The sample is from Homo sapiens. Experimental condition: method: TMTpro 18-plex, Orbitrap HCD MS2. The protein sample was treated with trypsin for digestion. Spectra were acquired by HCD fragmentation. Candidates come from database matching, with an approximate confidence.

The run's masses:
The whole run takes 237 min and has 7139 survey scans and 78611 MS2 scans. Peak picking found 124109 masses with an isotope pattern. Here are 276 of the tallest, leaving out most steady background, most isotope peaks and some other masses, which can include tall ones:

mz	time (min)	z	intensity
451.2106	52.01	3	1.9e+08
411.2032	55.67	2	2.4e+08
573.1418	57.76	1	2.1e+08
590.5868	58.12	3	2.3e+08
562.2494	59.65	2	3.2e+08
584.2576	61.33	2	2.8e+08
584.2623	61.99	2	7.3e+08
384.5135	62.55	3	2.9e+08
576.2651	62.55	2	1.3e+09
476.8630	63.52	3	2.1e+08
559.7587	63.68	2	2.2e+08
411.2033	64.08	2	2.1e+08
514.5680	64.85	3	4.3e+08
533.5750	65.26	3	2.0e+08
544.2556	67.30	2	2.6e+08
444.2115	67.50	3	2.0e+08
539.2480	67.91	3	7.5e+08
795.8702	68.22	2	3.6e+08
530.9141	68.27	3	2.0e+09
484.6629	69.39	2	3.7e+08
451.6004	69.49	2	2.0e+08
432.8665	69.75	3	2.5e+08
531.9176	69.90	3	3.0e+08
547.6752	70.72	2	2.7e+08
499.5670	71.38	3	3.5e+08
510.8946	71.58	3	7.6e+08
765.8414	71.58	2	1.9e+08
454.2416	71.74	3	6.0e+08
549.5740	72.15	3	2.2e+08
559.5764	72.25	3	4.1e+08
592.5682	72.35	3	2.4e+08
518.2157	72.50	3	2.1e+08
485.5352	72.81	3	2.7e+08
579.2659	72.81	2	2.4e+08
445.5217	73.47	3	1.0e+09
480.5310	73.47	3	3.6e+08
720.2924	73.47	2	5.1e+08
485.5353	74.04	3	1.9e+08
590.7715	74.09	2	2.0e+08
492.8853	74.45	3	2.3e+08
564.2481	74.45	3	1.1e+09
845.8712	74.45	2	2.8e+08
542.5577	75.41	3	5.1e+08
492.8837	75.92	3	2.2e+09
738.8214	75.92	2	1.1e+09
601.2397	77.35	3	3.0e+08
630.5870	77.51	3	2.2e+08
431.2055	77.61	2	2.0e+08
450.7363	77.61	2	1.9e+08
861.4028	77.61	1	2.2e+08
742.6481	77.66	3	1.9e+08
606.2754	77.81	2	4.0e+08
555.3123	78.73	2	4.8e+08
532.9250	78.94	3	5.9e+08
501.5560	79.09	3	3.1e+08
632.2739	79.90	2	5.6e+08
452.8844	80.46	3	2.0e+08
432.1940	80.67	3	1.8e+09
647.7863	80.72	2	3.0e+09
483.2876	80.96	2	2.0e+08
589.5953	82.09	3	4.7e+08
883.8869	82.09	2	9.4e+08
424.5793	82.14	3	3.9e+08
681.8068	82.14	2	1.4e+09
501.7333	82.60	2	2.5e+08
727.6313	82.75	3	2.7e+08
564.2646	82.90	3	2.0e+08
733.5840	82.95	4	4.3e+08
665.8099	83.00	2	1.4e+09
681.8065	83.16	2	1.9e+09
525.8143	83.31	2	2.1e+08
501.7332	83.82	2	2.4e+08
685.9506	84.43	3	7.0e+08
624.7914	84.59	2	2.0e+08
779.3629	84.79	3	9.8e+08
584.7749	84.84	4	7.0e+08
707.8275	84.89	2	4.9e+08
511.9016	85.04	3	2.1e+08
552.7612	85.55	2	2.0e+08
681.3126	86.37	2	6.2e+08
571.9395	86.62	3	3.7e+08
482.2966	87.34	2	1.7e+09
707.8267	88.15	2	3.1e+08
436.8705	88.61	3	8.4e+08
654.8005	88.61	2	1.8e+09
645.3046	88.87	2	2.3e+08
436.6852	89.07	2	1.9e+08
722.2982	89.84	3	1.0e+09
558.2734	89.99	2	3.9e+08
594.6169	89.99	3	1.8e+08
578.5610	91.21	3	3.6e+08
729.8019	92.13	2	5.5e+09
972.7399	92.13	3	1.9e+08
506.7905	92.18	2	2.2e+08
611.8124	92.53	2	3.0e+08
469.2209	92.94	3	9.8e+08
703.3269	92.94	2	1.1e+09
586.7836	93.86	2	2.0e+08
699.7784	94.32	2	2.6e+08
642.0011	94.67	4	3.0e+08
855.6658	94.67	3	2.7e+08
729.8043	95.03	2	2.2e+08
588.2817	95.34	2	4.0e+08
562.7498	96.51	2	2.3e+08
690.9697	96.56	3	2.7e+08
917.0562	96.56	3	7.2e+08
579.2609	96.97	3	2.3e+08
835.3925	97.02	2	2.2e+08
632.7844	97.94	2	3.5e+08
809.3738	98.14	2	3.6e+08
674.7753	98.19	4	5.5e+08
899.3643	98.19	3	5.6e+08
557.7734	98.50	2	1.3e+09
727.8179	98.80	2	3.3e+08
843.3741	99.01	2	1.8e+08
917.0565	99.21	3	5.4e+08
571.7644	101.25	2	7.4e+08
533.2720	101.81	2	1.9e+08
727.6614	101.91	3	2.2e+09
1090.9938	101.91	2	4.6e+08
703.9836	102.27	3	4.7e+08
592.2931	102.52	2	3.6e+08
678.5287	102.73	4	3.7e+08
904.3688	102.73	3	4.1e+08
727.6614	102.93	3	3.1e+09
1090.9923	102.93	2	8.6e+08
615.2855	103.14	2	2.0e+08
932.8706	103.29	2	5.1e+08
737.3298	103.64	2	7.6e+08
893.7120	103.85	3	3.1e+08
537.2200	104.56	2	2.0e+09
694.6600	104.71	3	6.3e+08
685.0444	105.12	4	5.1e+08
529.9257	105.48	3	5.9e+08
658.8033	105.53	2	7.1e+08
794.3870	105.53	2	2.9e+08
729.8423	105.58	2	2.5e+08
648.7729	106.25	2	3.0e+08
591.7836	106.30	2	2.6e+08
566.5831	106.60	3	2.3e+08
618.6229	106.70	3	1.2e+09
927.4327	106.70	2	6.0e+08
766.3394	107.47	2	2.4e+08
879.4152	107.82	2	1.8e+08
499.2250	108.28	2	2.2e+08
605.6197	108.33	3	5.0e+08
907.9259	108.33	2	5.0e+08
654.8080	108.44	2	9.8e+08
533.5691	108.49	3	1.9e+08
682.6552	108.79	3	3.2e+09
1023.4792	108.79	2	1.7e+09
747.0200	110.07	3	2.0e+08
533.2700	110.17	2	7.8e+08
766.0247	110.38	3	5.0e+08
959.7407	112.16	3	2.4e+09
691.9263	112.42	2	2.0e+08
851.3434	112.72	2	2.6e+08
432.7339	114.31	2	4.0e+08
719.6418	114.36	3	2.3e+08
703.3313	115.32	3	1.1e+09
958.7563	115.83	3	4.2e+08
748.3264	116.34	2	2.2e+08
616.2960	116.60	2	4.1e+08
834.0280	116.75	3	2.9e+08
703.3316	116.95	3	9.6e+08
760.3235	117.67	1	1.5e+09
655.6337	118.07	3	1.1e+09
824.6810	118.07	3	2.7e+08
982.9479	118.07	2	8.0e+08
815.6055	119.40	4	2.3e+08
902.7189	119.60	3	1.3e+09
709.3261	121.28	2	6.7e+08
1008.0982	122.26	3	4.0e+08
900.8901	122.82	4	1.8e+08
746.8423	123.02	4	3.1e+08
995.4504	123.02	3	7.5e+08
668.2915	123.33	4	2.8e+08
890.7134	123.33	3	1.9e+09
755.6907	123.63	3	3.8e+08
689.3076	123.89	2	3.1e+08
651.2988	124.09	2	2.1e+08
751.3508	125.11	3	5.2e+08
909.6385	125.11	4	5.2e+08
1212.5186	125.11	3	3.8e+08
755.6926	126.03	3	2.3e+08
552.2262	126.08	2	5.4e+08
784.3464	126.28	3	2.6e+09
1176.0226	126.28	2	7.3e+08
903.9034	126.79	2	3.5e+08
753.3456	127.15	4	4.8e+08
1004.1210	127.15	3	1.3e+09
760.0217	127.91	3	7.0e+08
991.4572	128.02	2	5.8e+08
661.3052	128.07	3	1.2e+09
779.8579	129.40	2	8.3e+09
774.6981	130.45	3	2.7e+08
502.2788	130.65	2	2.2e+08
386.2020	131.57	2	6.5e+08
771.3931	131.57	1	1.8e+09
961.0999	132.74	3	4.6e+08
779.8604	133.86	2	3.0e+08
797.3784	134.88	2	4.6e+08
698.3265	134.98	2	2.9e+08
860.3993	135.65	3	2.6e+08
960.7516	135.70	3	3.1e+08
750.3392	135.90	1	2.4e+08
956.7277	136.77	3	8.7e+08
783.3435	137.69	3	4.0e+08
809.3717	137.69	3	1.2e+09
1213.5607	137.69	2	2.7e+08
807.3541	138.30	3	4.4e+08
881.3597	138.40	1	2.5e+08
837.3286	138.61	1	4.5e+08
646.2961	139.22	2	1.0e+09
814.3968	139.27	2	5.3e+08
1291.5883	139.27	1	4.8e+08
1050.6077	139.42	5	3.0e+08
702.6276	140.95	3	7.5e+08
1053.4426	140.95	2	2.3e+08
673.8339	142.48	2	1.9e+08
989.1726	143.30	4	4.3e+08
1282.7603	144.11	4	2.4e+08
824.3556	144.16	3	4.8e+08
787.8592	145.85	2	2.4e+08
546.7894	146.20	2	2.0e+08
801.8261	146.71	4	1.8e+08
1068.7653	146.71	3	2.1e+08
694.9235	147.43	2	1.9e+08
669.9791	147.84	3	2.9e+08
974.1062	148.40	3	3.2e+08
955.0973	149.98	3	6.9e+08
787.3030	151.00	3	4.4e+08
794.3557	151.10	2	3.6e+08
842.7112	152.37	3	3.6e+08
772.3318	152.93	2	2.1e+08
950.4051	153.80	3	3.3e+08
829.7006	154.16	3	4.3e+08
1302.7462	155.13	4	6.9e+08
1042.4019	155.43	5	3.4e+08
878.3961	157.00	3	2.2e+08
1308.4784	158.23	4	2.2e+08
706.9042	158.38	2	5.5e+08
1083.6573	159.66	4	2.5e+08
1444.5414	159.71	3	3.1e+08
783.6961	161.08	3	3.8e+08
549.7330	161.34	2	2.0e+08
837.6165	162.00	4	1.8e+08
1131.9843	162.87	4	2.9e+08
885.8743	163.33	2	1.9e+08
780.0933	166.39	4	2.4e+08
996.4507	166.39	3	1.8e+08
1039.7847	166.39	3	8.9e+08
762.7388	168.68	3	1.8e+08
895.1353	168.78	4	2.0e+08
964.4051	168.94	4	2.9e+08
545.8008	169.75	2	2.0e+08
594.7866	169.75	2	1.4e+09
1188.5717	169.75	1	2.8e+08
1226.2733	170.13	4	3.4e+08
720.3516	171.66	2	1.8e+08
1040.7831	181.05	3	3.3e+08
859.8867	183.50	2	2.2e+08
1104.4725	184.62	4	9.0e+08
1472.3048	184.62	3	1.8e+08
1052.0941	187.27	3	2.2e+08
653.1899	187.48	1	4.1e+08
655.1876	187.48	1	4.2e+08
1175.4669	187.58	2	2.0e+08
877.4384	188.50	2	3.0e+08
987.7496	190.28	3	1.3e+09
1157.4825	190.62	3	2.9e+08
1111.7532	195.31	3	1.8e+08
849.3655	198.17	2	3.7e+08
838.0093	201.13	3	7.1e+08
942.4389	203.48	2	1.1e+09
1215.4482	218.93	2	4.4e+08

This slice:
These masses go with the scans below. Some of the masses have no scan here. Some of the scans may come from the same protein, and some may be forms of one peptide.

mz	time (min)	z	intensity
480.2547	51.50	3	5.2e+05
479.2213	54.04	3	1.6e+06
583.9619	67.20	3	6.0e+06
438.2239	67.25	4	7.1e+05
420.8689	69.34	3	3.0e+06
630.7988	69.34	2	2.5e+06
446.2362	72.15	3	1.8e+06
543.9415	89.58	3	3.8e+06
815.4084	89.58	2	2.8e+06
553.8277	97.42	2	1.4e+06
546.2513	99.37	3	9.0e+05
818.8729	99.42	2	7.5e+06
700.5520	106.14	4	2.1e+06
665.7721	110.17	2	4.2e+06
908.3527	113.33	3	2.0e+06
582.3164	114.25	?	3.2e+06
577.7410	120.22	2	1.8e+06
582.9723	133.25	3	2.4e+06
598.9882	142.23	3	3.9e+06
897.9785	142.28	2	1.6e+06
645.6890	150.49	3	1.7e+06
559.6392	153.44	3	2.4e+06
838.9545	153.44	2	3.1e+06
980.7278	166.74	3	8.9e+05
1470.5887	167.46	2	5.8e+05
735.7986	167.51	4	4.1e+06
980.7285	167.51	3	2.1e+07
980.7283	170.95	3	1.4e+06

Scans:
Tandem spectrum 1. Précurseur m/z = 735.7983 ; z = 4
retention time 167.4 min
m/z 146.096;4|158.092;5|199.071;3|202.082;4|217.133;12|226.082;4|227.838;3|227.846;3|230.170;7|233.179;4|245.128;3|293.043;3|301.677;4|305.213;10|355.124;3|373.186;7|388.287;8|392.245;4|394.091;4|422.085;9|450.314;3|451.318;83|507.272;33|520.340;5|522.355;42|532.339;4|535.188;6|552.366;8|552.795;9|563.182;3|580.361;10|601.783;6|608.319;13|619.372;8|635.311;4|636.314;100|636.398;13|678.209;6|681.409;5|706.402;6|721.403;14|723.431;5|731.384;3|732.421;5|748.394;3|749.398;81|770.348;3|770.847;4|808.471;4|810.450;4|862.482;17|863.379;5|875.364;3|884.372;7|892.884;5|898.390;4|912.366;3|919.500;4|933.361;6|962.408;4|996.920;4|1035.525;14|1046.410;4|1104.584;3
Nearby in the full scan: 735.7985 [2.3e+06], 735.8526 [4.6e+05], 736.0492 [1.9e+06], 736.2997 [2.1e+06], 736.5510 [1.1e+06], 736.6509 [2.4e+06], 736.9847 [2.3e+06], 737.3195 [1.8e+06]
Peak identities: {"451.318": "y1 +K[TMTpro]", "522.355": "y2 +A", "636.398": "y3 +N", "723.431": "y4 +S", "392.245": "b1 +[TMTpro]-S", "507.272": "b2 +D", "636.314": "b3 +E", "749.398": "b4 +L", "862.482": "b5 +L", "919.500": "b6 +G", "619.372": "y3-17", "706.402": "y4-17", "731.384": "b4-18", "912.366": "b14-98^2+", "608.319": "a3", "721.403": "a4", "202.082": "int SN", "305.213": "cleaved tag"}
Shortlist:
- [TMTpro]-SDELLGS[Phospho]DDS[Phospho]HDGES[Phospho]ESNAK[TMTpro] - probable
Source protein: Breast cancer type 1 susceptibility protein (BRCA1, P38398)

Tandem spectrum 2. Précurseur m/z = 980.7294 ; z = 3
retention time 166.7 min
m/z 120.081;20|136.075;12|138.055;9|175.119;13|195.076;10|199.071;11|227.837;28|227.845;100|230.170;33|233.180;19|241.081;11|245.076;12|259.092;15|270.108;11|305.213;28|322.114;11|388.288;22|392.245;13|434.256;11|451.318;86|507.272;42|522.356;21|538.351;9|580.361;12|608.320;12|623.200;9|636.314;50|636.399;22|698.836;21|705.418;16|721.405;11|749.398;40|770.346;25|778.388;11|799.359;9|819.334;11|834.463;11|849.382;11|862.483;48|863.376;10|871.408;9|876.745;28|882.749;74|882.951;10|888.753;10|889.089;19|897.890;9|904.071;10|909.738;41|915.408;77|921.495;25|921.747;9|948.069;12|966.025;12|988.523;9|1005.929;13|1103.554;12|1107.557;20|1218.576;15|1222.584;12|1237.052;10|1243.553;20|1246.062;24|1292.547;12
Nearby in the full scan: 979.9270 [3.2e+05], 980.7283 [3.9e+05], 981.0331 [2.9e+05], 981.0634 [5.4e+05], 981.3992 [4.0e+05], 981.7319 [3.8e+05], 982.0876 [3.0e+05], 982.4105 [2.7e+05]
The same neutral mass as scan 1, at another charge. A modification may sit on another residue here, which would move the fragments between the two sites. Recurring here: that scan's b1, b2, b3, b4, b5, y1, y2 and y3.
Peak identities: {"451.318": "y1 +K[TMTpro]", "522.356": "y2 +A", "636.399": "y3 +N", "392.245": "b1 +[TMTpro]-S", "507.272": "b2 +D", "636.314": "b3 +E", "749.398": "b4 +L", "862.483": "b5 +L", "705.418": "y4-98", "834.463": "y5-98", "915.408": "y5-17", "921.495": "y6-98", "1107.557": "y8-98", "1222.584": "y9-98", "988.523": "b7-98", "1103.554": "b8-98", "1218.576": "b9-98", "819.334": "b12-98^2+", "608.320": "a3", "721.405": "a4", "948.069": "prec-98^3+", "245.076": "int DE", "305.213": "cleaved tag"}
Shortlist:
- [TMTpro]-SDELLGS[Phospho]DDS[Phospho]HDGESES[Phospho]NAK[TMTpro] - probable
Source protein: Breast cancer type 1 susceptibility protein (BRCA1, P38398)

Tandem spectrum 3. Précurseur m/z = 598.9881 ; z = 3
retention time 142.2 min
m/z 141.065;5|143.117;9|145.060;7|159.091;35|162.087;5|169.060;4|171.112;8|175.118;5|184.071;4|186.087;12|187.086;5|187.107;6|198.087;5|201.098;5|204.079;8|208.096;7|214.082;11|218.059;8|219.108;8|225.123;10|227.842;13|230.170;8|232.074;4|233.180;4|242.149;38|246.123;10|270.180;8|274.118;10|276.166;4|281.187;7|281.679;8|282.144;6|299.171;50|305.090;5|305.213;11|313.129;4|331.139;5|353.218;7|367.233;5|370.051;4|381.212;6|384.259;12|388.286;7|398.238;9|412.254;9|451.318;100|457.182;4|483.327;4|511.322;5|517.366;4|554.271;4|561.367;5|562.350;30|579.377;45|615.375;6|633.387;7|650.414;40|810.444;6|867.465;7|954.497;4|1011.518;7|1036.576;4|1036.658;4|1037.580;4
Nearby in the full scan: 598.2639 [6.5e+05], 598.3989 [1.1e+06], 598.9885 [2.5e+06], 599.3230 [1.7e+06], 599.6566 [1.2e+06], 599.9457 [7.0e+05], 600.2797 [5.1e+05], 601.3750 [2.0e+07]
Peak identities: {"451.318": "y1 +K[TMTpro]", "579.377": "y2 +Q", "650.414": "y3 +A", "810.444": "y4 +C[Carbamidomethyl]", "867.465": "y5 +G", "954.497": "y6 +S", "1011.518": "y7 +G", "242.149": "b2 +LQ", "299.171": "b3 +G", "412.254": "b4 +I", "511.322": "b5 +V", "561.367": "y2-18", "562.350": "y2-17", "281.679": "y2-17^2+", "633.387": "y3-17", "225.123": "b2-17", "282.144": "b3-17", "384.259": "a4", "483.327": "a5", "143.117": "int GI-28", "145.060": "int GS", "171.112": "int GI", "186.087": "int QG", "187.107": "int VS", "204.079": "int C[Carbamidomethyl]A-28", "218.059": "int GC[Carbamidomethyl]", "232.074": "int C[Carbamidomethyl]A", "246.123": "int SW-28", "270.180": "int GIV", "274.118": "int SW", "305.090": "int SGC[Carbamidomethyl]", "313.129": "int SWG-18", "331.139": "int SWG", "398.238": "int QGIV", "159.091": "immonium W", "305.213": "cleaved tag"}
Shortlist:
- LQGIVSWGSGC[Carbamidomethyl]AQK[TMTpro] - confident
Source protein: Serine protease 1 (PRSS1, P00760, Bos taurus), a common contaminant

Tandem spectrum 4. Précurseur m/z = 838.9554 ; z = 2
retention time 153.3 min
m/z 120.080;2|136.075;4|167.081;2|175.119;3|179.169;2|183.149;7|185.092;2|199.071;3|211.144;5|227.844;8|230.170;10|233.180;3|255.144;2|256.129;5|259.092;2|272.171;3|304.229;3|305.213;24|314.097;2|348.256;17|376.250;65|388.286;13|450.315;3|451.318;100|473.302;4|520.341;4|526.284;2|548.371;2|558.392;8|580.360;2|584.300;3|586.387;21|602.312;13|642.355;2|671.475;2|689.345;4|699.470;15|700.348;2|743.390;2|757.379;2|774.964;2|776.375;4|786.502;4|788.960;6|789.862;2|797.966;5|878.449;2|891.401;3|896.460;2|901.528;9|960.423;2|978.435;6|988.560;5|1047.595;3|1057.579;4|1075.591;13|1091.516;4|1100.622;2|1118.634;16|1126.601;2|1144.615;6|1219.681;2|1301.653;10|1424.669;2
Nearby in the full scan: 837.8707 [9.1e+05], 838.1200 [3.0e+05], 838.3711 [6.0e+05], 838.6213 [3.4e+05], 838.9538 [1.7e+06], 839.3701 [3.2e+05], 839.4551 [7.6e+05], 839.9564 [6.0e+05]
Peak identities: {"451.318": "y1 +K[TMTpro]", "602.312": "y2 +C[Trioxidation]", "689.345": "y3 +S", "776.375": "y4 +S", "891.401": "y5 +D", "978.435": "y6 +S", "1091.516": "y7 +L", "1301.653": "y9 +PI", "376.250": "b1 +[TMTpro]-A", "473.302": "b2 +P", "586.387": "b3 +I", "699.470": "b4 +L", "786.502": "b5 +S", "901.528": "b6 +D", "988.560": "b7 +S", "1075.591": "b8 +S", "584.300": "y2-18", "960.423": "y6-18", "1057.579": "b8-18", "348.256": "a1", "558.392": "a3", "671.475": "a4", "1047.595": "a8", "183.149": "int PI-28", "211.144": "int PI", "526.284": "int PILSD", "305.213": "cleaved tag"}
Shortlist:
- [TMTpro]-APILSDSSC[Trioxidation]K[TMTpro] - probable
Source protein: Serine protease 1 (PRSS1, P00760, Bos taurus), a common contaminant

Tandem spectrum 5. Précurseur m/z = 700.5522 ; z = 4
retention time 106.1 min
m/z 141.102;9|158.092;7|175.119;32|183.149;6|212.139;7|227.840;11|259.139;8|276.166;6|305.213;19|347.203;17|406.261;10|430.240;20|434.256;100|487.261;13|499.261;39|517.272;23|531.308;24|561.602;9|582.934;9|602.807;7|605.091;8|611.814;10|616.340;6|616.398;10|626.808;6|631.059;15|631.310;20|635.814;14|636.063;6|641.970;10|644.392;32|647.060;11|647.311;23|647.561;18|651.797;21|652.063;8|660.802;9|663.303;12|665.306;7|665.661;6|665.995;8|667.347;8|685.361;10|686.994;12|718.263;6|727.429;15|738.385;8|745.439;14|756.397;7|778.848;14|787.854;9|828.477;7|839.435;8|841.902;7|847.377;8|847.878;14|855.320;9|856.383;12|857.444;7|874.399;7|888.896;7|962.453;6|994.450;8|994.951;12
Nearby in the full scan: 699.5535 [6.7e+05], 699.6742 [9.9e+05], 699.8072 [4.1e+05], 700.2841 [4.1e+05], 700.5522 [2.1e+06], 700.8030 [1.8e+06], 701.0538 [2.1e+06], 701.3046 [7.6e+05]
Peak identities: {"175.119": "y1 +R", "276.166": "y2 +T", "347.203": "y3 +A", "434.256": "b1 +[TMTpro]-E", "531.308": "b2 +P", "644.392": "b3 +L", "745.439": "b4 +T", "582.934": "b12^3+", "158.092": "y1-17", "259.139": "y2-17", "430.240": "y4-98", "517.272": "y5-98", "616.340": "y6-98", "727.429": "b4-18", "828.477": "b5-64", "994.450": "b15-98^2+", "406.261": "a1", "616.398": "a3", "305.213": "cleaved tag", "994.951": "b15-98^2+ 13C"}
Shortlist:
- [TMTpro]-EPLTM[Oxidation]HSDREDDTAS[Phospho]VST[Phospho]ATR - possible
- [TMTpro]-EPLTM[Oxidation]HSDREDDT[Phospho]ASVST[Phospho]ATR - unlikely
- [TMTpro]-EPLTM[Oxidation]HS[Phospho]DREDDTASVST[Phospho]ATR - unlikely
Source protein: Kin of IRRE-like protein 1 (KIRREL1, Q96J84)

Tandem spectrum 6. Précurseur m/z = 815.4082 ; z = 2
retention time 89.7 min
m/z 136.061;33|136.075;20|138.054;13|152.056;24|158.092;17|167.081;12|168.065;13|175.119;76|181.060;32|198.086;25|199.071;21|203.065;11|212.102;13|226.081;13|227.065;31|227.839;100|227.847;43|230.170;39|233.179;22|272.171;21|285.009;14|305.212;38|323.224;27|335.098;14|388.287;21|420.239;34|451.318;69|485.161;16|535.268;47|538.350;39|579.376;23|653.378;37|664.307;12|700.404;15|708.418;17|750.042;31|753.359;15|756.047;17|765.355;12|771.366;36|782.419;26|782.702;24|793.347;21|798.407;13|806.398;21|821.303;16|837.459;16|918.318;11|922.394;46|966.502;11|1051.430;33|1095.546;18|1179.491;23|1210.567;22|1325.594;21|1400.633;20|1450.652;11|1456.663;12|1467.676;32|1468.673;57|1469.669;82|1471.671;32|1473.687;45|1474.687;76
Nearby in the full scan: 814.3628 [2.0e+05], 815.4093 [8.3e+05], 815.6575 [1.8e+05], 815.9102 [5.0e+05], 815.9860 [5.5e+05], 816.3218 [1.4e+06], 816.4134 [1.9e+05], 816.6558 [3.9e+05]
Peak identities: {"451.318": "y1 +K[TMTpro]", "579.376": "y2 +Q", "708.418": "y3 +E", "837.459": "y4 +E", "966.502": "y5 +E", "1095.546": "y6 +E", "1210.567": "y7 +D", "420.239": "b1 +[TMTpro]-D", "535.268": "b2 +D", "664.307": "b3 +E", "793.347": "b4 +E", "922.394": "b5 +E", "1051.430": "b6 +E", "1179.491": "b7 +Q", "765.355": "a4", "806.398": "prec-18^2+", "305.212": "cleaved tag"}
Shortlist:
- [TMTpro]-DDEEEEQK[TMTpro] - confident
Source protein: Beta-catenin-like protein 1 (CTNNBL1, Q8WYA6)

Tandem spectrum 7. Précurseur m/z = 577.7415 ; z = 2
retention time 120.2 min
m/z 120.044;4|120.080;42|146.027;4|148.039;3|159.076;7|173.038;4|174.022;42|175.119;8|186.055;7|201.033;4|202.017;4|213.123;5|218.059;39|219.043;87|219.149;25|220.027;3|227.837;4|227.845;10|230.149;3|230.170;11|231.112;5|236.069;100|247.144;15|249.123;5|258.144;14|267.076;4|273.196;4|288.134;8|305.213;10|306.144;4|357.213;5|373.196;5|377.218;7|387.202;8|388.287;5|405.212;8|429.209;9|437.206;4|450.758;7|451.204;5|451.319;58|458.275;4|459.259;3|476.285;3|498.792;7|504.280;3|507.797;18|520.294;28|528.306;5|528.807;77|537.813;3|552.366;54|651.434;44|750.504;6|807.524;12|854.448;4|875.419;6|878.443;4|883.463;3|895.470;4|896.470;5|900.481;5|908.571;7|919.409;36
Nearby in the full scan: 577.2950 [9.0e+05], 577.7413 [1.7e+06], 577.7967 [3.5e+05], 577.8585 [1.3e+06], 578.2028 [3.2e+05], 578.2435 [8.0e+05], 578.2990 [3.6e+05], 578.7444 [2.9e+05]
Peak identities: none made
Shortlist: unassigned

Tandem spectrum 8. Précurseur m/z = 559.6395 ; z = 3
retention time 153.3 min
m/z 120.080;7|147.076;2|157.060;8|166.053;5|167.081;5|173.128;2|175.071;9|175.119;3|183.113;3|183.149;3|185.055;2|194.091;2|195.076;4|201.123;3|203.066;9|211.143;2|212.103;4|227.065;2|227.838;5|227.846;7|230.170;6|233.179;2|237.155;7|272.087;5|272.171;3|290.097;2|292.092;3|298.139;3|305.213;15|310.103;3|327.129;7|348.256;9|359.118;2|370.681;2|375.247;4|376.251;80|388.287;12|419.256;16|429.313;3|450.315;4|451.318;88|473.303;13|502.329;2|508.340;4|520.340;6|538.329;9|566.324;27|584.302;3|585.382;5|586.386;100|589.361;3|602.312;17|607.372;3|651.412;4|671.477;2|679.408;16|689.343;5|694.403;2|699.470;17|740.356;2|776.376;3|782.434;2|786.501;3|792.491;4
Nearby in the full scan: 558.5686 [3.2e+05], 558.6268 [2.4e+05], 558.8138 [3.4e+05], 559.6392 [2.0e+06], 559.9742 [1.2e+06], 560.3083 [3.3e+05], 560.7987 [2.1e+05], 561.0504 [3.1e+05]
The same neutral mass as scan 4, at another charge and at about the same time. Shared peaks include scan 4's b2, b3, b4, b5, y1, y2, y3 and y4.
Peak identities: {"451.318": "y1 +K[TMTpro]", "602.312": "y2 +C[Trioxidation]", "689.343": "y3 +S", "776.376": "y4 +S", "376.251": "b1 +[TMTpro]-A", "473.303": "b2 +P", "586.386": "b3 +I", "699.470": "b4 +L", "786.501": "b5 +S", "584.302": "y2-18", "348.256": "a1", "671.477": "a4", "147.076": "int SS-28", "157.060": "int SS-18", "173.128": "int LS-28", "175.071": "int SS", "183.113": "int LS-18", "183.149": "int PI-28", "185.055": "int SD-18", "201.123": "int LS", "203.066": "int SD", "211.143": "int PI", "272.087": "int SDS-18", "290.097": "int SDS", "305.213": "cleaved tag"}
Shortlist:
- [TMTpro]-APILSDSSC[Trioxidation]K[TMTpro] - probable
Source protein: Serine protease 1 (PRSS1, P00760, Bos taurus), a common contaminant

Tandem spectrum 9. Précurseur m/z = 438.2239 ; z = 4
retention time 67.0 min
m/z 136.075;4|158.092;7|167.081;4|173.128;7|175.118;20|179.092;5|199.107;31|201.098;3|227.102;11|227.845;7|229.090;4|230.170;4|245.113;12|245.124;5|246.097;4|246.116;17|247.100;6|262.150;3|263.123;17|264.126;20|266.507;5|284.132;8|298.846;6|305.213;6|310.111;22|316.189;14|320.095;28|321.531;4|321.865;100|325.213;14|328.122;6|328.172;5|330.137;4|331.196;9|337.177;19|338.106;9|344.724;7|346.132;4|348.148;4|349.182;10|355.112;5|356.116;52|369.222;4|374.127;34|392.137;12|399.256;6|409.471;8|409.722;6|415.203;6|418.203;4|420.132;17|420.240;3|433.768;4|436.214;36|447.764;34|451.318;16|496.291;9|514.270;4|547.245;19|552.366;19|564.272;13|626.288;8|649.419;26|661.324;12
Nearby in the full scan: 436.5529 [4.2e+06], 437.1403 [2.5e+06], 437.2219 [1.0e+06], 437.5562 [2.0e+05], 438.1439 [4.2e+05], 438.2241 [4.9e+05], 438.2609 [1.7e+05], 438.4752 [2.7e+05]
Peak identities: {"175.118": "y1 +R", "262.150": "y2 +S", "349.182": "y3 +S", "436.214": "y4 +S", "564.272": "y5 +Q", "661.324": "y6 +P", "344.724": "b3^2+ +[TMTpro]-RLN", "158.092": "y1-17", "245.124": "y2-17", "418.203": "y4-18", "547.245": "y5-17", "447.764": "b5-98^2+", "496.291": "b6-98^2+", "305.213": "cleaved tag"}
Shortlist:
- [TMTpro]-RLNHS[Phospho]PPQSSSR - confident
Source protein: RNA-binding protein 26 (RBM26, Q5T8P6)

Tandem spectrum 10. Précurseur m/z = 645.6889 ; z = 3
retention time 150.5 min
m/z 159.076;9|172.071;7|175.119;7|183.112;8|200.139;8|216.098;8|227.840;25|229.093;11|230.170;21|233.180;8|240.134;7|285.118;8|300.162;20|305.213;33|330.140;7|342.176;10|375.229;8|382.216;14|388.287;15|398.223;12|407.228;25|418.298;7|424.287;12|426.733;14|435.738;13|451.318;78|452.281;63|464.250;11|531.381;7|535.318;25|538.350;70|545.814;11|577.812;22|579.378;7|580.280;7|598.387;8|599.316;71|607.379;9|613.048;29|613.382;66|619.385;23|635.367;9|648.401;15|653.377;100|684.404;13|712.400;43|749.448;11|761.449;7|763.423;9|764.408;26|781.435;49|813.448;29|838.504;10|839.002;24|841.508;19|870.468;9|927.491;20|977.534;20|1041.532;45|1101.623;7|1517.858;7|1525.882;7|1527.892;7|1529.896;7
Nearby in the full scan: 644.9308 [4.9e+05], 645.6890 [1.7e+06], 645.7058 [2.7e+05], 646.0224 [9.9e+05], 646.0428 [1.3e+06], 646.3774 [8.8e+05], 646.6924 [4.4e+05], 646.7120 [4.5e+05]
Peak identities: {"451.318": "y1 +K[TMTpro]", "538.350": "y2 +S", "653.377": "y3 +D", "781.435": "y4 +Q", "452.281": "b1 +[TMTpro]-F", "599.316": "b2 +M[Oxidation]", "712.400": "b3 +I", "813.448": "b4 +T", "870.468": "b5 +G", "927.491": "b6 +G", "1041.532": "b7 +N", "635.367": "y3-18", "763.423": "y4-18", "764.408": "y4-17", "382.216": "y4-18^2+", "535.318": "b2-64", "648.401": "b3-64", "749.448": "b4-64", "977.534": "b7-64", "424.287": "a1", "684.404": "a3", "159.076": "int TG", "172.071": "int GN", "216.098": "int TGG", "229.093": "int GGN", "330.140": "int TGGN", "342.176": "int GGNL", "305.213": "cleaved tag"}
Shortlist:
- [TMTpro]-FM[Oxidation]ITGGNLQDSK[TMTpro] - confident
Source protein: Deoxyribonuclease TATDN1 (TATDN1, Q6P1N9)

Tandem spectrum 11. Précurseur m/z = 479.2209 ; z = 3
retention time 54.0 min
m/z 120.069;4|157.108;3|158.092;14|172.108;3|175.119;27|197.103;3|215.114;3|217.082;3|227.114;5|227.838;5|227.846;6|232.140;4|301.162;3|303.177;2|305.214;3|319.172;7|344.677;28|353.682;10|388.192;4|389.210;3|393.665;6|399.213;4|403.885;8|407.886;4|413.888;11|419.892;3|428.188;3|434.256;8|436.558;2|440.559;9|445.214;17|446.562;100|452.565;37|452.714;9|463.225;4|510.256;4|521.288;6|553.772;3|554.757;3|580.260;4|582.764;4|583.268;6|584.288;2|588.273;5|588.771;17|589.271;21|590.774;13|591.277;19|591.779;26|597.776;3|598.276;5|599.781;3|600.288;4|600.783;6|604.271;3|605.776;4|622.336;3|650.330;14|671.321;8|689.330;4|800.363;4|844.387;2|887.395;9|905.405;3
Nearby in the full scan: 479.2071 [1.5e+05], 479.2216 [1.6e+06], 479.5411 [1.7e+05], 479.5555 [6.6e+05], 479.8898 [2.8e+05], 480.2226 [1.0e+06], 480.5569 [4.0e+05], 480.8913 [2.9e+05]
Peak identities: {"175.119": "y1 +R", "232.140": "y2 +G", "319.172": "y3 +S", "393.665": "y7^2+", "434.256": "b1 +[TMTpro]-E", "521.288": "b2 +S", "650.330": "b3 +E", "157.108": "y1-18", "158.092": "y1-17", "215.114": "y2-17", "301.162": "y3-18", "388.192": "y4-98", "445.214": "y5-98", "344.677": "y7-98^2+", "452.714": "y9-98^2+", "510.256": "b7-98^2+", "553.772": "b8-98^2+", "622.336": "a3", "446.562": "prec-98^3+", "217.082": "int SE", "305.214": "cleaved tag"}
Shortlist:
- [TMTpro]-ESESRGS[Phospho]SGR - likely
- [TMTpro]-ESES[Phospho]RGSSGR - unlikely
Source protein: Ubiquitin carboxyl-terminal hydrolase 39 (USP39, Q53GS9)

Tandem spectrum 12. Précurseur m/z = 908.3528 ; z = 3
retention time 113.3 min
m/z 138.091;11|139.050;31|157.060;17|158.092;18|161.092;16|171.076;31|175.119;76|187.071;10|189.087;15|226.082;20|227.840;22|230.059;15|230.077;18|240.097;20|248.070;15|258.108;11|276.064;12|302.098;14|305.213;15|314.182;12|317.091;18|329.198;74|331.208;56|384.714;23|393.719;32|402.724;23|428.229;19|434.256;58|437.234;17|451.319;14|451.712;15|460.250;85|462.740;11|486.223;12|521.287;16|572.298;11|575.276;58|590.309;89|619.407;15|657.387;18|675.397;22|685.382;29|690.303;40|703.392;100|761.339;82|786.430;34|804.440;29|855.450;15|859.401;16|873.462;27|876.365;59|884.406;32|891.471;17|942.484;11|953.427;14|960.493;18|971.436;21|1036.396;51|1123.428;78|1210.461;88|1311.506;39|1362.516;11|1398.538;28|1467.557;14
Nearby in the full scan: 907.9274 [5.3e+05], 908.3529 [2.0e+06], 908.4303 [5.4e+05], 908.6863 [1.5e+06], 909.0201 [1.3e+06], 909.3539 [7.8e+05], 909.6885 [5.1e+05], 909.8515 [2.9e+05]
Peak identities: none made
Shortlist: unknown

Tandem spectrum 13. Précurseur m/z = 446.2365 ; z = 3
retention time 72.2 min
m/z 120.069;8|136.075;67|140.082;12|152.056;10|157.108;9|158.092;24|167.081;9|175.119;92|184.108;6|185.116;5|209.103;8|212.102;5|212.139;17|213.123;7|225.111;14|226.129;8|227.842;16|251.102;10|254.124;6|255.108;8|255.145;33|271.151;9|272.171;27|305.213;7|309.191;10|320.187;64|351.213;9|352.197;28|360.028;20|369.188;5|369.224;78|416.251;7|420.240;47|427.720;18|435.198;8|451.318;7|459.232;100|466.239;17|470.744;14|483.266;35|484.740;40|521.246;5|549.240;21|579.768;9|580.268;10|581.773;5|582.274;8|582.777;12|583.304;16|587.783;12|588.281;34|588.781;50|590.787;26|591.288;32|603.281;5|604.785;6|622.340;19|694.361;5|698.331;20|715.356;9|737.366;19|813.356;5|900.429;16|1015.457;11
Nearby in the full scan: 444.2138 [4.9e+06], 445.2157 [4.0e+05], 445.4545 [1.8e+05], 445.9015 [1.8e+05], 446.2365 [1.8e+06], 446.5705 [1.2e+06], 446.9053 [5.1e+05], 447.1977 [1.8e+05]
Peak identities: {"175.119": "y1 +R", "272.171": "y2 +P", "369.224": "y3 +P", "185.116": "y3^2+", "483.266": "y4 +N", "320.187": "y5^2+ +R", "459.232": "y7^2+ +YD", "420.240": "b1 +[TMTpro]-D", "583.304": "b2 +Y", "698.331": "b3 +D", "427.720": "b4^2+ +R", "484.740": "b5^2+ +N", "157.108": "y1-18", "158.092": "y1-17", "255.145": "y2-17", "351.213": "y3-18", "352.197": "y3-17", "466.239": "y4-17", "622.340": "y5-17", "737.366": "y6-17", "369.188": "y6-17^2+", "900.429": "y7-17", "184.108": "int NP-28", "212.102": "int NP", "271.151": "int RN", "435.198": "int YDR", "549.240": "int YDRN", "136.075": "immonium Y", "305.213": "cleaved tag"}
Shortlist:
- [TMTpro]-DYDRNPPR - confident
Source protein: RNA-binding protein 26 (RBM26, Q5T8P6)

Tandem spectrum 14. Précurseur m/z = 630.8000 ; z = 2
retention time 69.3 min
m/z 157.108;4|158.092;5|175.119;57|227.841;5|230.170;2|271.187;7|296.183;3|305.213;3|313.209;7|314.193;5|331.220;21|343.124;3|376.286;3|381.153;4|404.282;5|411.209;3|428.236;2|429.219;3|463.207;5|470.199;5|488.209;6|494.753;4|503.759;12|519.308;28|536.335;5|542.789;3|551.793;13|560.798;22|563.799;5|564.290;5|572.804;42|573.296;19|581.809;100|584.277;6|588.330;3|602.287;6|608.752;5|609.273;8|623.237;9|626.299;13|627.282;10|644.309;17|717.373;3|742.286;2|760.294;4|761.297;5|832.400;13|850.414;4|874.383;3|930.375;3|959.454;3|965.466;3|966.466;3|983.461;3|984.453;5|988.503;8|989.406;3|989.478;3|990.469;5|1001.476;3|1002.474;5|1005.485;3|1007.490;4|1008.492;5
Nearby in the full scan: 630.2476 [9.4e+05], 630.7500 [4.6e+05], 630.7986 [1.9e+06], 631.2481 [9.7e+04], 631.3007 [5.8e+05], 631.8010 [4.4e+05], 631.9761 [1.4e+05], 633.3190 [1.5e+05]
Peak identities: {"175.119": "y1 +R", "331.220": "y2 +R", "742.286": "y5 +S[Phospho]ED", "404.282": "b1 +[TMTpro]-V", "519.308": "b2 +D", "930.375": "b5 +S[Phospho]ED", "157.108": "y1-18", "158.092": "y1-17", "313.209": "y2-18", "314.193": "y2-17", "428.236": "y3-18", "429.219": "y3-17", "644.309": "y5-98", "588.330": "b3-98", "717.373": "b4-98", "832.400": "b5-98", "988.503": "b6-98", "494.753": "b6-98^2+", "376.286": "a1", "581.809": "prec-98^2+", "305.213": "cleaved tag"}
Shortlist:
- [TMTpro]-VDS[Phospho]EDRR - confident
Source protein: Ubiquitin carboxyl-terminal hydrolase 39 (USP39, Q53GS9)

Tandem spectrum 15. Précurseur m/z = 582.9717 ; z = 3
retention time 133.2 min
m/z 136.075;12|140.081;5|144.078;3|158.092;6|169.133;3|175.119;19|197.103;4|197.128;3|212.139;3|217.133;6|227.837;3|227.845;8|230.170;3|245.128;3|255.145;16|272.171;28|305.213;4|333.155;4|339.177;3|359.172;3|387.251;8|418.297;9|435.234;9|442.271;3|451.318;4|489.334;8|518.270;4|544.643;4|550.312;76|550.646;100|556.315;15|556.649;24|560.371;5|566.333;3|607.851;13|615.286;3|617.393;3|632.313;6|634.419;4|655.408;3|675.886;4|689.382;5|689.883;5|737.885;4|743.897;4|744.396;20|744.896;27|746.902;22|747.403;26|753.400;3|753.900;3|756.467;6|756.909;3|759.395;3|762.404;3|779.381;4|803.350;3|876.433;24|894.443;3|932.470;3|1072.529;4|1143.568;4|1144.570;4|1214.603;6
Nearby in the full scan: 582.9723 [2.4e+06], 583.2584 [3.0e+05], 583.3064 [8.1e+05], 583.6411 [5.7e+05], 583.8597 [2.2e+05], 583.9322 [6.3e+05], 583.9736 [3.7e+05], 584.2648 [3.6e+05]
Peak identities: {"175.119": "y1 +R", "272.171": "y2 +P", "435.234": "y3 +Y", "418.297": "b1 +[TMTpro]-L", "489.334": "b2 +A", "560.371": "b3 +A", "617.393": "b4 +G", "387.251": "b5^2+ +R", "566.333": "b8^2+ +PFN", "158.092": "y1-17", "255.145": "y2-17", "518.270": "y4-98", "632.313": "y5-98", "779.381": "y6-98", "876.433": "y7-98", "756.467": "b5-17", "607.851": "b9-98^2+", "689.382": "b10-98^2+", "550.312": "prec-98^3+", "217.133": "int PF-28", "245.128": "int PF", "359.172": "int PFN", "136.075": "immonium Y", "305.213": "cleaved tag", "550.646": "prec-98^3+ 13C", "689.883": "b10-98^2+ 13C"}
Shortlist:
- [TMTpro]-LAAGRPFNT[Phospho]YPR - confident
Source protein: Serine/threonine-protein kinase PAK 4 (PAK4, O96013)

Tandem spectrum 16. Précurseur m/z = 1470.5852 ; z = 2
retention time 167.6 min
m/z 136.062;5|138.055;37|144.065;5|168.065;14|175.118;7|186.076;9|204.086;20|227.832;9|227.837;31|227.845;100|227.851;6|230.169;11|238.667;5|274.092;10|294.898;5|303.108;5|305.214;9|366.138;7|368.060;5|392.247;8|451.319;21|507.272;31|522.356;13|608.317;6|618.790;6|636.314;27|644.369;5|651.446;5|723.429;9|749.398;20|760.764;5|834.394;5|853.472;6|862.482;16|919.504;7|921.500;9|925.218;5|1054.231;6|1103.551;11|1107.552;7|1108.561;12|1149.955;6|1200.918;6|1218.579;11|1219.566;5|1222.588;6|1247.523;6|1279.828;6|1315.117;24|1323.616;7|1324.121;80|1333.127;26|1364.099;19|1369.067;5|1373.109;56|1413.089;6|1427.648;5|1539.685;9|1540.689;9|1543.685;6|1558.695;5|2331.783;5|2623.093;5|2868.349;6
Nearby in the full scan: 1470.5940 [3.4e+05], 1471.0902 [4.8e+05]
Same neutral mass as scan 1, in a different charge state and at about the same time. Recurring here: that scan's b2, b3, b4, b5, b6, y1, y2 and y4.
Peak identities: {"451.319": "y1 +K[TMTpro]", "522.356": "y2 +A", "723.429": "y4 +SN", "392.247": "b1 +[TMTpro]-S", "507.272": "b2 +D", "636.314": "b3 +E", "749.398": "b4 +L", "862.482": "b5 +L", "919.504": "b6 +G", "921.500": "y6-98", "1107.552": "y8-98", "1222.588": "y9-98", "1103.551": "b8-98", "1218.579": "b9-98", "608.317": "a3", "305.214": "cleaved tag"}
Shortlist:
- [TMTpro]-SDELLGS[Phospho]DDS[Phospho]HDGES[Phospho]ESNAK[TMTpro] - probable
Source protein: Breast cancer type 1 susceptibility protein (BRCA1, P38398)

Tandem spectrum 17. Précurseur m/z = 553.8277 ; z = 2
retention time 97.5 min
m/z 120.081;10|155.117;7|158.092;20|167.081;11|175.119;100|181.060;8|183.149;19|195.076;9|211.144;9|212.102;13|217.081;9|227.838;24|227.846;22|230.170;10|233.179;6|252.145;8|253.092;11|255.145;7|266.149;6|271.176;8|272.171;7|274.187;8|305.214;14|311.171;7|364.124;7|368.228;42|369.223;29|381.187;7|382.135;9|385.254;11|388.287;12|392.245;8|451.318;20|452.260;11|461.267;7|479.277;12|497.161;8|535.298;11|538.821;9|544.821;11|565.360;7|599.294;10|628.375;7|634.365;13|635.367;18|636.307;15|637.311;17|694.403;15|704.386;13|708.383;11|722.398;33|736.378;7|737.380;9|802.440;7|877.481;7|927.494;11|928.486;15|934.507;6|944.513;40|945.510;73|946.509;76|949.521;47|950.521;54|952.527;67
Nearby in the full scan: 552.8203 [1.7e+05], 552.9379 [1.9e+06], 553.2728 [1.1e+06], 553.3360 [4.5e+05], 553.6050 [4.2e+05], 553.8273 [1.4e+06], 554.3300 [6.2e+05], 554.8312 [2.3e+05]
Peak identities: {"175.119": "y1 +R", "385.254": "y3 +PL", "628.375": "y6 +VGS", "392.245": "b1 +[TMTpro]-S", "479.277": "b2 +S", "635.367": "b4 +VG", "722.398": "b5 +S", "158.092": "y1-17", "271.176": "y2-17", "368.228": "y3-17", "461.267": "b2-18", "704.386": "b5-18", "694.403": "a5", "544.821": "prec-18^2+", "305.214": "cleaved tag"}
Shortlist:
- [TMTpro]-SSVGSPLR - confident
Source protein: Leucine-rich repeat-containing protein 14 (LRRC14, Q15048)

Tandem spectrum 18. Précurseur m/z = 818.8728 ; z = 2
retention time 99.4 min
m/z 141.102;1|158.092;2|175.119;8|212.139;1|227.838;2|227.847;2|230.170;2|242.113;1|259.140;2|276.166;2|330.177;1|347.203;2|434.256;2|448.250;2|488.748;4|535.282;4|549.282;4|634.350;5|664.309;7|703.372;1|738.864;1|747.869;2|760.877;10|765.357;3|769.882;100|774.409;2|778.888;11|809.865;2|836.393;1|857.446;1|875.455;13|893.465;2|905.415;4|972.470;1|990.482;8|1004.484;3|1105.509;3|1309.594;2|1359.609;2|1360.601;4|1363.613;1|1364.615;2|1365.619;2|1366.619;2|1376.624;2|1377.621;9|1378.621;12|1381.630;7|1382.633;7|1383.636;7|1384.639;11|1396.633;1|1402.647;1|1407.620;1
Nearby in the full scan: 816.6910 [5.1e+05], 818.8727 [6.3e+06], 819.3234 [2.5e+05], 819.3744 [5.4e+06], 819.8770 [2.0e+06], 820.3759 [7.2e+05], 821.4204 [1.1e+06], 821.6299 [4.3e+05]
Peak identities: {"175.119": "y1 +R", "276.166": "y2 +T", "347.203": "y3 +A", "448.250": "y4 +T", "535.282": "y5 +S", "634.350": "y6 +V", "434.256": "b1 +[TMTpro]-E", "549.282": "b2 +D", "664.309": "b3 +D", "765.357": "b4 +T", "836.393": "b5 +A", "158.092": "y1-17", "259.140": "y2-17", "330.177": "y3-17", "703.372": "y7-98", "774.409": "y8-98", "875.455": "y9-98", "990.482": "y10-98", "1105.509": "y11-98", "905.415": "b6-98", "1004.484": "b7-98", "769.882": "prec-98^2+", "809.865": "prec-18^2+"}
Shortlist:
- [TMTpro]-EDDTAS[Phospho]VSTATR - confident
Source protein: Kin of IRRE-like protein 1 (KIRREL1, Q96J84)

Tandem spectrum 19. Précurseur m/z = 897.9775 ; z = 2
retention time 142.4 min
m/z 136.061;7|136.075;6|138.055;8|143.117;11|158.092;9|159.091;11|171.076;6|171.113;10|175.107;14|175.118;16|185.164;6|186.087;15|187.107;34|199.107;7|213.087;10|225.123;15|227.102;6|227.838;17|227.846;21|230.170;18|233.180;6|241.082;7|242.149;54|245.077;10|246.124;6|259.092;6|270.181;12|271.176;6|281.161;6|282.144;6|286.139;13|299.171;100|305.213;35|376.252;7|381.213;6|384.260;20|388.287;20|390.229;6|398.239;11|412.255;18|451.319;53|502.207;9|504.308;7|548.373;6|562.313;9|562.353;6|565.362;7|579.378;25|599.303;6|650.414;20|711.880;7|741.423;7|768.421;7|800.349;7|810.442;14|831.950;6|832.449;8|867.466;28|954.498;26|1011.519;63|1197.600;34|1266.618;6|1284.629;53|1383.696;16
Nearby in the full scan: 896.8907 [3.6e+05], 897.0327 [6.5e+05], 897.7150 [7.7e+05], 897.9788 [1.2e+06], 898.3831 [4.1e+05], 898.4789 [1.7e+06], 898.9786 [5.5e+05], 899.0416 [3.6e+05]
Same neutral mass as scan 3, in a different charge state and at about the same time. Shared peaks include that scan's b4, y1, y2, y3, y4, y5, y6 and y7.
Peak identities: {"451.319": "y1 +K[TMTpro]", "579.378": "y2 +Q", "650.414": "y3 +A", "810.442": "y4 +C[Carbamidomethyl]", "867.466": "y5 +G", "954.498": "y6 +S", "1011.519": "y7 +G", "1197.600": "y8 +W", "599.303": "y8^2+", "1284.629": "y9 +S", "1383.696": "y10 +V", "242.149": "b2 +LQ", "299.171": "b3 +G", "412.255": "b4 +I", "562.353": "y2-17", "1266.618": "y9-18", "225.123": "b2-17", "281.161": "b3-18", "282.144": "b3-17", "271.176": "a3", "384.260": "a4", "143.117": "int GI-28", "158.092": "int QG-28", "171.113": "int GI", "186.087": "int QG", "187.107": "int VS", "270.181": "int GIV", "398.239": "int QGIV", "159.091": "immonium W", "305.213": "cleaved tag"}
Shortlist:
- LQGIVSWGSGC[Carbamidomethyl]AQK[TMTpro] - confident
Source protein: Serine protease 1 (PRSS1, P00760, Bos taurus), a common contaminant

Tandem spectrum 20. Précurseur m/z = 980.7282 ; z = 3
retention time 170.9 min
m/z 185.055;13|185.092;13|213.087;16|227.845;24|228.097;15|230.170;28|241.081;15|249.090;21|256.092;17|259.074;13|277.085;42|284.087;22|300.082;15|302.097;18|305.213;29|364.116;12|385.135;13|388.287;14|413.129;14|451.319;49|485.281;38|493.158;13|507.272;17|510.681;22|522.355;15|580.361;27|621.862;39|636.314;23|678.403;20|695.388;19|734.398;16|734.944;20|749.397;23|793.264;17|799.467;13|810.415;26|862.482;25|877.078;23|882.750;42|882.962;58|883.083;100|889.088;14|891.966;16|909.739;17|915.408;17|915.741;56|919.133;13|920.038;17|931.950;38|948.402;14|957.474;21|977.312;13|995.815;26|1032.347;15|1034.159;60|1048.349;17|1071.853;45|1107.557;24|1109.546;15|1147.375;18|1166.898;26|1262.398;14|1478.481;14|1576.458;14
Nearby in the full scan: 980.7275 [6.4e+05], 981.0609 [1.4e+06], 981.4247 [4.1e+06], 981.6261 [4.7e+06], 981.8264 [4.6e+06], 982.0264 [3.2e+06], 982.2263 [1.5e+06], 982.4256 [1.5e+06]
Peak identities: {"451.319": "y1 +K[TMTpro]", "522.355": "y2 +A", "507.272": "b2 +[TMTpro]-SD", "636.314": "b3 +E", "749.397": "b4 +L", "862.482": "b5 +L", "915.408": "y5-17", "1107.557": "y8-98", "305.213": "cleaved tag"}
Shortlist:
- [TMTpro]-SDELLGS[Phospho]DDS[Phospho]HDGESES[Phospho]NAK[TMTpro] - possible
- [TMTpro]-SDELLGS[Phospho]DDS[Phospho]HDGES[Phospho]ESNAK[TMTpro] - unlikely
Source protein: Breast cancer type 1 susceptibility protein (BRCA1, P38398), if the peptide is right

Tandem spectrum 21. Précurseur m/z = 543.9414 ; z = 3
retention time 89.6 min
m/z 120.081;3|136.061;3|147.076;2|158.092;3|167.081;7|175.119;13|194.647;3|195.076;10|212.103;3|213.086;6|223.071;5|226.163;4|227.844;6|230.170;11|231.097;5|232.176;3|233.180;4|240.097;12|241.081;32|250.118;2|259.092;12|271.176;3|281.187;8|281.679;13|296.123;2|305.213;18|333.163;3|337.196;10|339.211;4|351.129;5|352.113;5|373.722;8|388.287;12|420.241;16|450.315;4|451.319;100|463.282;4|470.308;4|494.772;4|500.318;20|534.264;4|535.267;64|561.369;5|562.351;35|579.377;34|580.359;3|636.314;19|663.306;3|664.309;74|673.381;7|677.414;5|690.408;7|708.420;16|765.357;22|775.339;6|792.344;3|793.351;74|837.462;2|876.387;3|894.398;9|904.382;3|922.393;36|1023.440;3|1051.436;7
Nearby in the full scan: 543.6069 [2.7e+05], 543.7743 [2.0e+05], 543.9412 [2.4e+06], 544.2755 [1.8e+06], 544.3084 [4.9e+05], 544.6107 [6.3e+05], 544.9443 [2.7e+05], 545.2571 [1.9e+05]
The same neutral mass as scan 6, at another charge and at about the same time. The peaks in common include that scan's b3, b4, b5, b6, y1, y2, y3 and y4.
Peak identities: {"451.319": "y1 +K[TMTpro]", "226.163": "y1^2+", "579.377": "y2 +Q", "708.420": "y3 +E", "837.462": "y4 +E", "420.241": "b1 +[TMTpro]-D", "535.267": "b2 +D", "664.309": "b3 +E", "793.351": "b4 +E", "922.393": "b5 +E", "1051.436": "b6 +E", "561.369": "y2-18", "562.351": "y2-17", "281.679": "y2-17^2+", "690.408": "y3-18", "775.339": "b4-18", "904.382": "b5-18", "636.314": "a3", "765.357": "a4", "894.398": "a5", "1023.440": "a6", "231.097": "int EE-28", "241.081": "int EE-18", "259.092": "int EE", "305.213": "cleaved tag"}
Shortlist:
- [TMTpro]-DDEEEEQK[TMTpro] - confident
Source protein: Beta-catenin-like protein 1 (CTNNBL1, Q8WYA6)

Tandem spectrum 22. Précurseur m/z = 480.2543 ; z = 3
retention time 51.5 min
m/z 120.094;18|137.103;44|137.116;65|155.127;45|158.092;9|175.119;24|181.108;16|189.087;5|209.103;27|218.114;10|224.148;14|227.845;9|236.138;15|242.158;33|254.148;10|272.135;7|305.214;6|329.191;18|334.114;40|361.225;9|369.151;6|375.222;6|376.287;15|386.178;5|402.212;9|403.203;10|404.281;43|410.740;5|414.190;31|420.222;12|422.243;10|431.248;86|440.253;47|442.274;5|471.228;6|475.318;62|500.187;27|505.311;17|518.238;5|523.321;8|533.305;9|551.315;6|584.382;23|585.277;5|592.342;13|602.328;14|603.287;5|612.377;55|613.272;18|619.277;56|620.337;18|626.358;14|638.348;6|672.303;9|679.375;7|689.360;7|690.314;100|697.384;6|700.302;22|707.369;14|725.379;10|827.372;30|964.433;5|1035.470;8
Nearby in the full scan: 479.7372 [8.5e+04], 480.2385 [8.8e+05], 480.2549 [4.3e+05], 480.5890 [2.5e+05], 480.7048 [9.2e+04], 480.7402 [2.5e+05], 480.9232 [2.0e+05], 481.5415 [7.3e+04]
Peak identities: {"175.119": "y1 +R", "403.203": "y3 +NN", "619.277": "y5 +SE", "690.314": "y6 +A", "827.372": "y7 +H", "414.190": "y7^2+", "964.433": "y8 +H", "1035.470": "y9 +A", "518.238": "y9^2+", "404.281": "b1 +[TMTpro]-V", "475.318": "b2 +A", "612.377": "b3 +H", "375.222": "b4^2+ +H", "410.740": "b5^2+ +A", "158.092": "y1-17", "272.135": "y2-17", "386.178": "y3-17", "672.303": "y6-18", "376.287": "a1", "584.382": "a3", "305.214": "cleaved tag"}
Shortlist:
- [TMTpro]-VAHHASENNR - confident
Source protein: Adenosine kinase (ADK, P55263)

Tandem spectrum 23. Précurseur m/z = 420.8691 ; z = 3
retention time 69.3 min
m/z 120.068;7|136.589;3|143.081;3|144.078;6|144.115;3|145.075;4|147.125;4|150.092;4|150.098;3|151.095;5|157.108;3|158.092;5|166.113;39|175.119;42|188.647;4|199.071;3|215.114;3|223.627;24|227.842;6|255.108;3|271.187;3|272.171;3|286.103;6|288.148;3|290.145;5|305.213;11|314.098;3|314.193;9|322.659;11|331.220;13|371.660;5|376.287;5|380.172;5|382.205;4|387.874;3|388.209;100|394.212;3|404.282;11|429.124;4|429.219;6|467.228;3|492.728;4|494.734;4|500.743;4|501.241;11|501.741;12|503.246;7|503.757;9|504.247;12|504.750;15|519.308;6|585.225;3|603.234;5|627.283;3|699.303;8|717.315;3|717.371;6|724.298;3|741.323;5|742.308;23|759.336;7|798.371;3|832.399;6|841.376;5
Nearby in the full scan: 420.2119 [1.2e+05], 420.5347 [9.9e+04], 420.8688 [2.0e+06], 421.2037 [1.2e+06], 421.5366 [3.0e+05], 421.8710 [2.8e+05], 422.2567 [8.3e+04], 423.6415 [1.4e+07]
Same neutral mass as scan 14, at another charge and at about the same time. The peaks in common include scan 14's b1, b2, y1 and y2.
Peak identities: {"175.119": "y1 +R", "331.220": "y2 +R", "166.113": "y2^2+", "223.627": "y3^2+ +D", "288.148": "y4^2+ +E", "404.282": "b1 +[TMTpro]-V", "519.308": "b2 +D", "157.108": "y1-18", "158.092": "y1-17", "314.193": "y2-17", "429.219": "y3-17", "215.114": "y3-17^2+", "322.659": "y5-98^2+", "759.336": "y6-98", "380.172": "y6-98^2+", "717.371": "b4-98", "832.399": "b5-98", "376.287": "a1", "388.209": "prec-98^3+", "305.213": "cleaved tag"}
Shortlist:
- [TMTpro]-VDS[Phospho]EDRR - confident
Source protein: Ubiquitin carboxyl-terminal hydrolase 39 (USP39, Q53GS9)

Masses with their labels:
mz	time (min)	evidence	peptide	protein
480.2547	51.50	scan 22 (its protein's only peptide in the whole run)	[TMTpro]-VAHHASENNR	ADK (rests on one peptide)
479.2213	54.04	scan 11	[TMTpro]-ESESRGS[Phospho]SGR (site uncertain)	USP39
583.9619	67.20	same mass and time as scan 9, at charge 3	[TMTpro]-RLNHS[Phospho]PPQSSSR	RBM26
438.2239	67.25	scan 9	[TMTpro]-RLNHS[Phospho]PPQSSSR	RBM26
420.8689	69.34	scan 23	[TMTpro]-VDS[Phospho]EDRR	USP39
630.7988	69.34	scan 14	[TMTpro]-VDS[Phospho]EDRR	USP39
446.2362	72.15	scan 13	[TMTpro]-DYDRNPPR	RBM26
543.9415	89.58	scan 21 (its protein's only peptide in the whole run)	[TMTpro]-DDEEEEQK[TMTpro]	CTNNBL1 (rests on one peptide)
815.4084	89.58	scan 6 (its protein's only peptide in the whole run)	[TMTpro]-DDEEEEQK[TMTpro]	CTNNBL1 (rests on one peptide)
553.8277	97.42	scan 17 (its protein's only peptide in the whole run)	[TMTpro]-SSVGSPLR	LRRC14 (rests on one peptide)
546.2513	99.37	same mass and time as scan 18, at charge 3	[TMTpro]-EDDTAS[Phospho]VSTATR	KIRREL1
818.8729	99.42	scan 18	[TMTpro]-EDDTAS[Phospho]VSTATR	KIRREL1
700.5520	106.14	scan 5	[TMTpro]-EPLTM[Oxidation]HSDREDDTAS[Phospho]VST[Phospho]ATR (site uncertain)	KIRREL1
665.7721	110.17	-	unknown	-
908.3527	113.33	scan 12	unknown	-
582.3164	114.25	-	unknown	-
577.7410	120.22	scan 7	unknown	-
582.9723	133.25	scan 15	[TMTpro]-LAAGRPFNT[Phospho]YPR	PAK4
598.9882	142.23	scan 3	LQGIVSWGSGC[Carbamidomethyl]AQK[TMTpro]	PRSS1 of Bos taurus, a contaminant
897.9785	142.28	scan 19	LQGIVSWGSGC[Carbamidomethyl]AQK[TMTpro]	PRSS1 of Bos taurus, a contaminant
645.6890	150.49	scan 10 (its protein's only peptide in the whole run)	[TMTpro]-FM[Oxidation]ITGGNLQDSK[TMTpro]	TATDN1 (rests on one peptide)
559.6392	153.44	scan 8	[TMTpro]-APILSDSSC[Trioxidation]K[TMTpro]	PRSS1 of Bos taurus, a contaminant
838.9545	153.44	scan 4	[TMTpro]-APILSDSSC[Trioxidation]K[TMTpro]	PRSS1 of Bos taurus, a contaminant
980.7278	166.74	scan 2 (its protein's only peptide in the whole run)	[TMTpro]-SDELLGS[Phospho]DDS[Phospho]HDGESES[Phospho]NAK[TMTpro]	BRCA1 (rests on one peptide)
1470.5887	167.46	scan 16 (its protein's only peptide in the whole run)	[TMTpro]-SDELLGS[Phospho]DDS[Phospho]HDGES[Phospho]ESNAK[TMTpro]	BRCA1 (rests on one peptide)
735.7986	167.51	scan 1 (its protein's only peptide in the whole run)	[TMTpro]-SDELLGS[Phospho]DDS[Phospho]HDGES[Phospho]ESNAK[TMTpro]	BRCA1 (rests on one peptide)
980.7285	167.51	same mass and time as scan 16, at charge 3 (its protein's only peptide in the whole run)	[TMTpro]-SDELLGS[Phospho]DDS[Phospho]HDGES[Phospho]ESNAK[TMTpro]	BRCA1 (rests on one peptide)
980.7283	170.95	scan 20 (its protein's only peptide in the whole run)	[TMTpro]-SDELLGS[Phospho]DDS[Phospho]HDGESES[Phospho]NAK[TMTpro] (only a guess)	BRCA1, if the peptide is right (rests on one peptide)

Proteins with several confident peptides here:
- Scans 3, 4, 8 and 19: 2 peptides of Serine protease 1 (PRSS1, P00760, Bos taurus), a common contaminant. These scans cover residues 163-172 and 210-223 of its 246 residues.
- Scans 5 and 18: 2 peptides of Kin of IRRE-like protein 1 (KIRREL1, Q96J84). These scans cover residues 546-566 of its 757 residues.
- Scans 9 and 13: 2 peptides of RNA-binding protein 26 (RBM26, Q5T8P6). These scans cover residues 123-134 and 154-161 of its 1007 residues.
- Scans 11, 14 and 23: 2 peptides of Ubiquitin carboxyl-terminal hydrolase 39 (USP39, Q53GS9). These scans cover residues 18-27 and 95-101 of its 565 residues.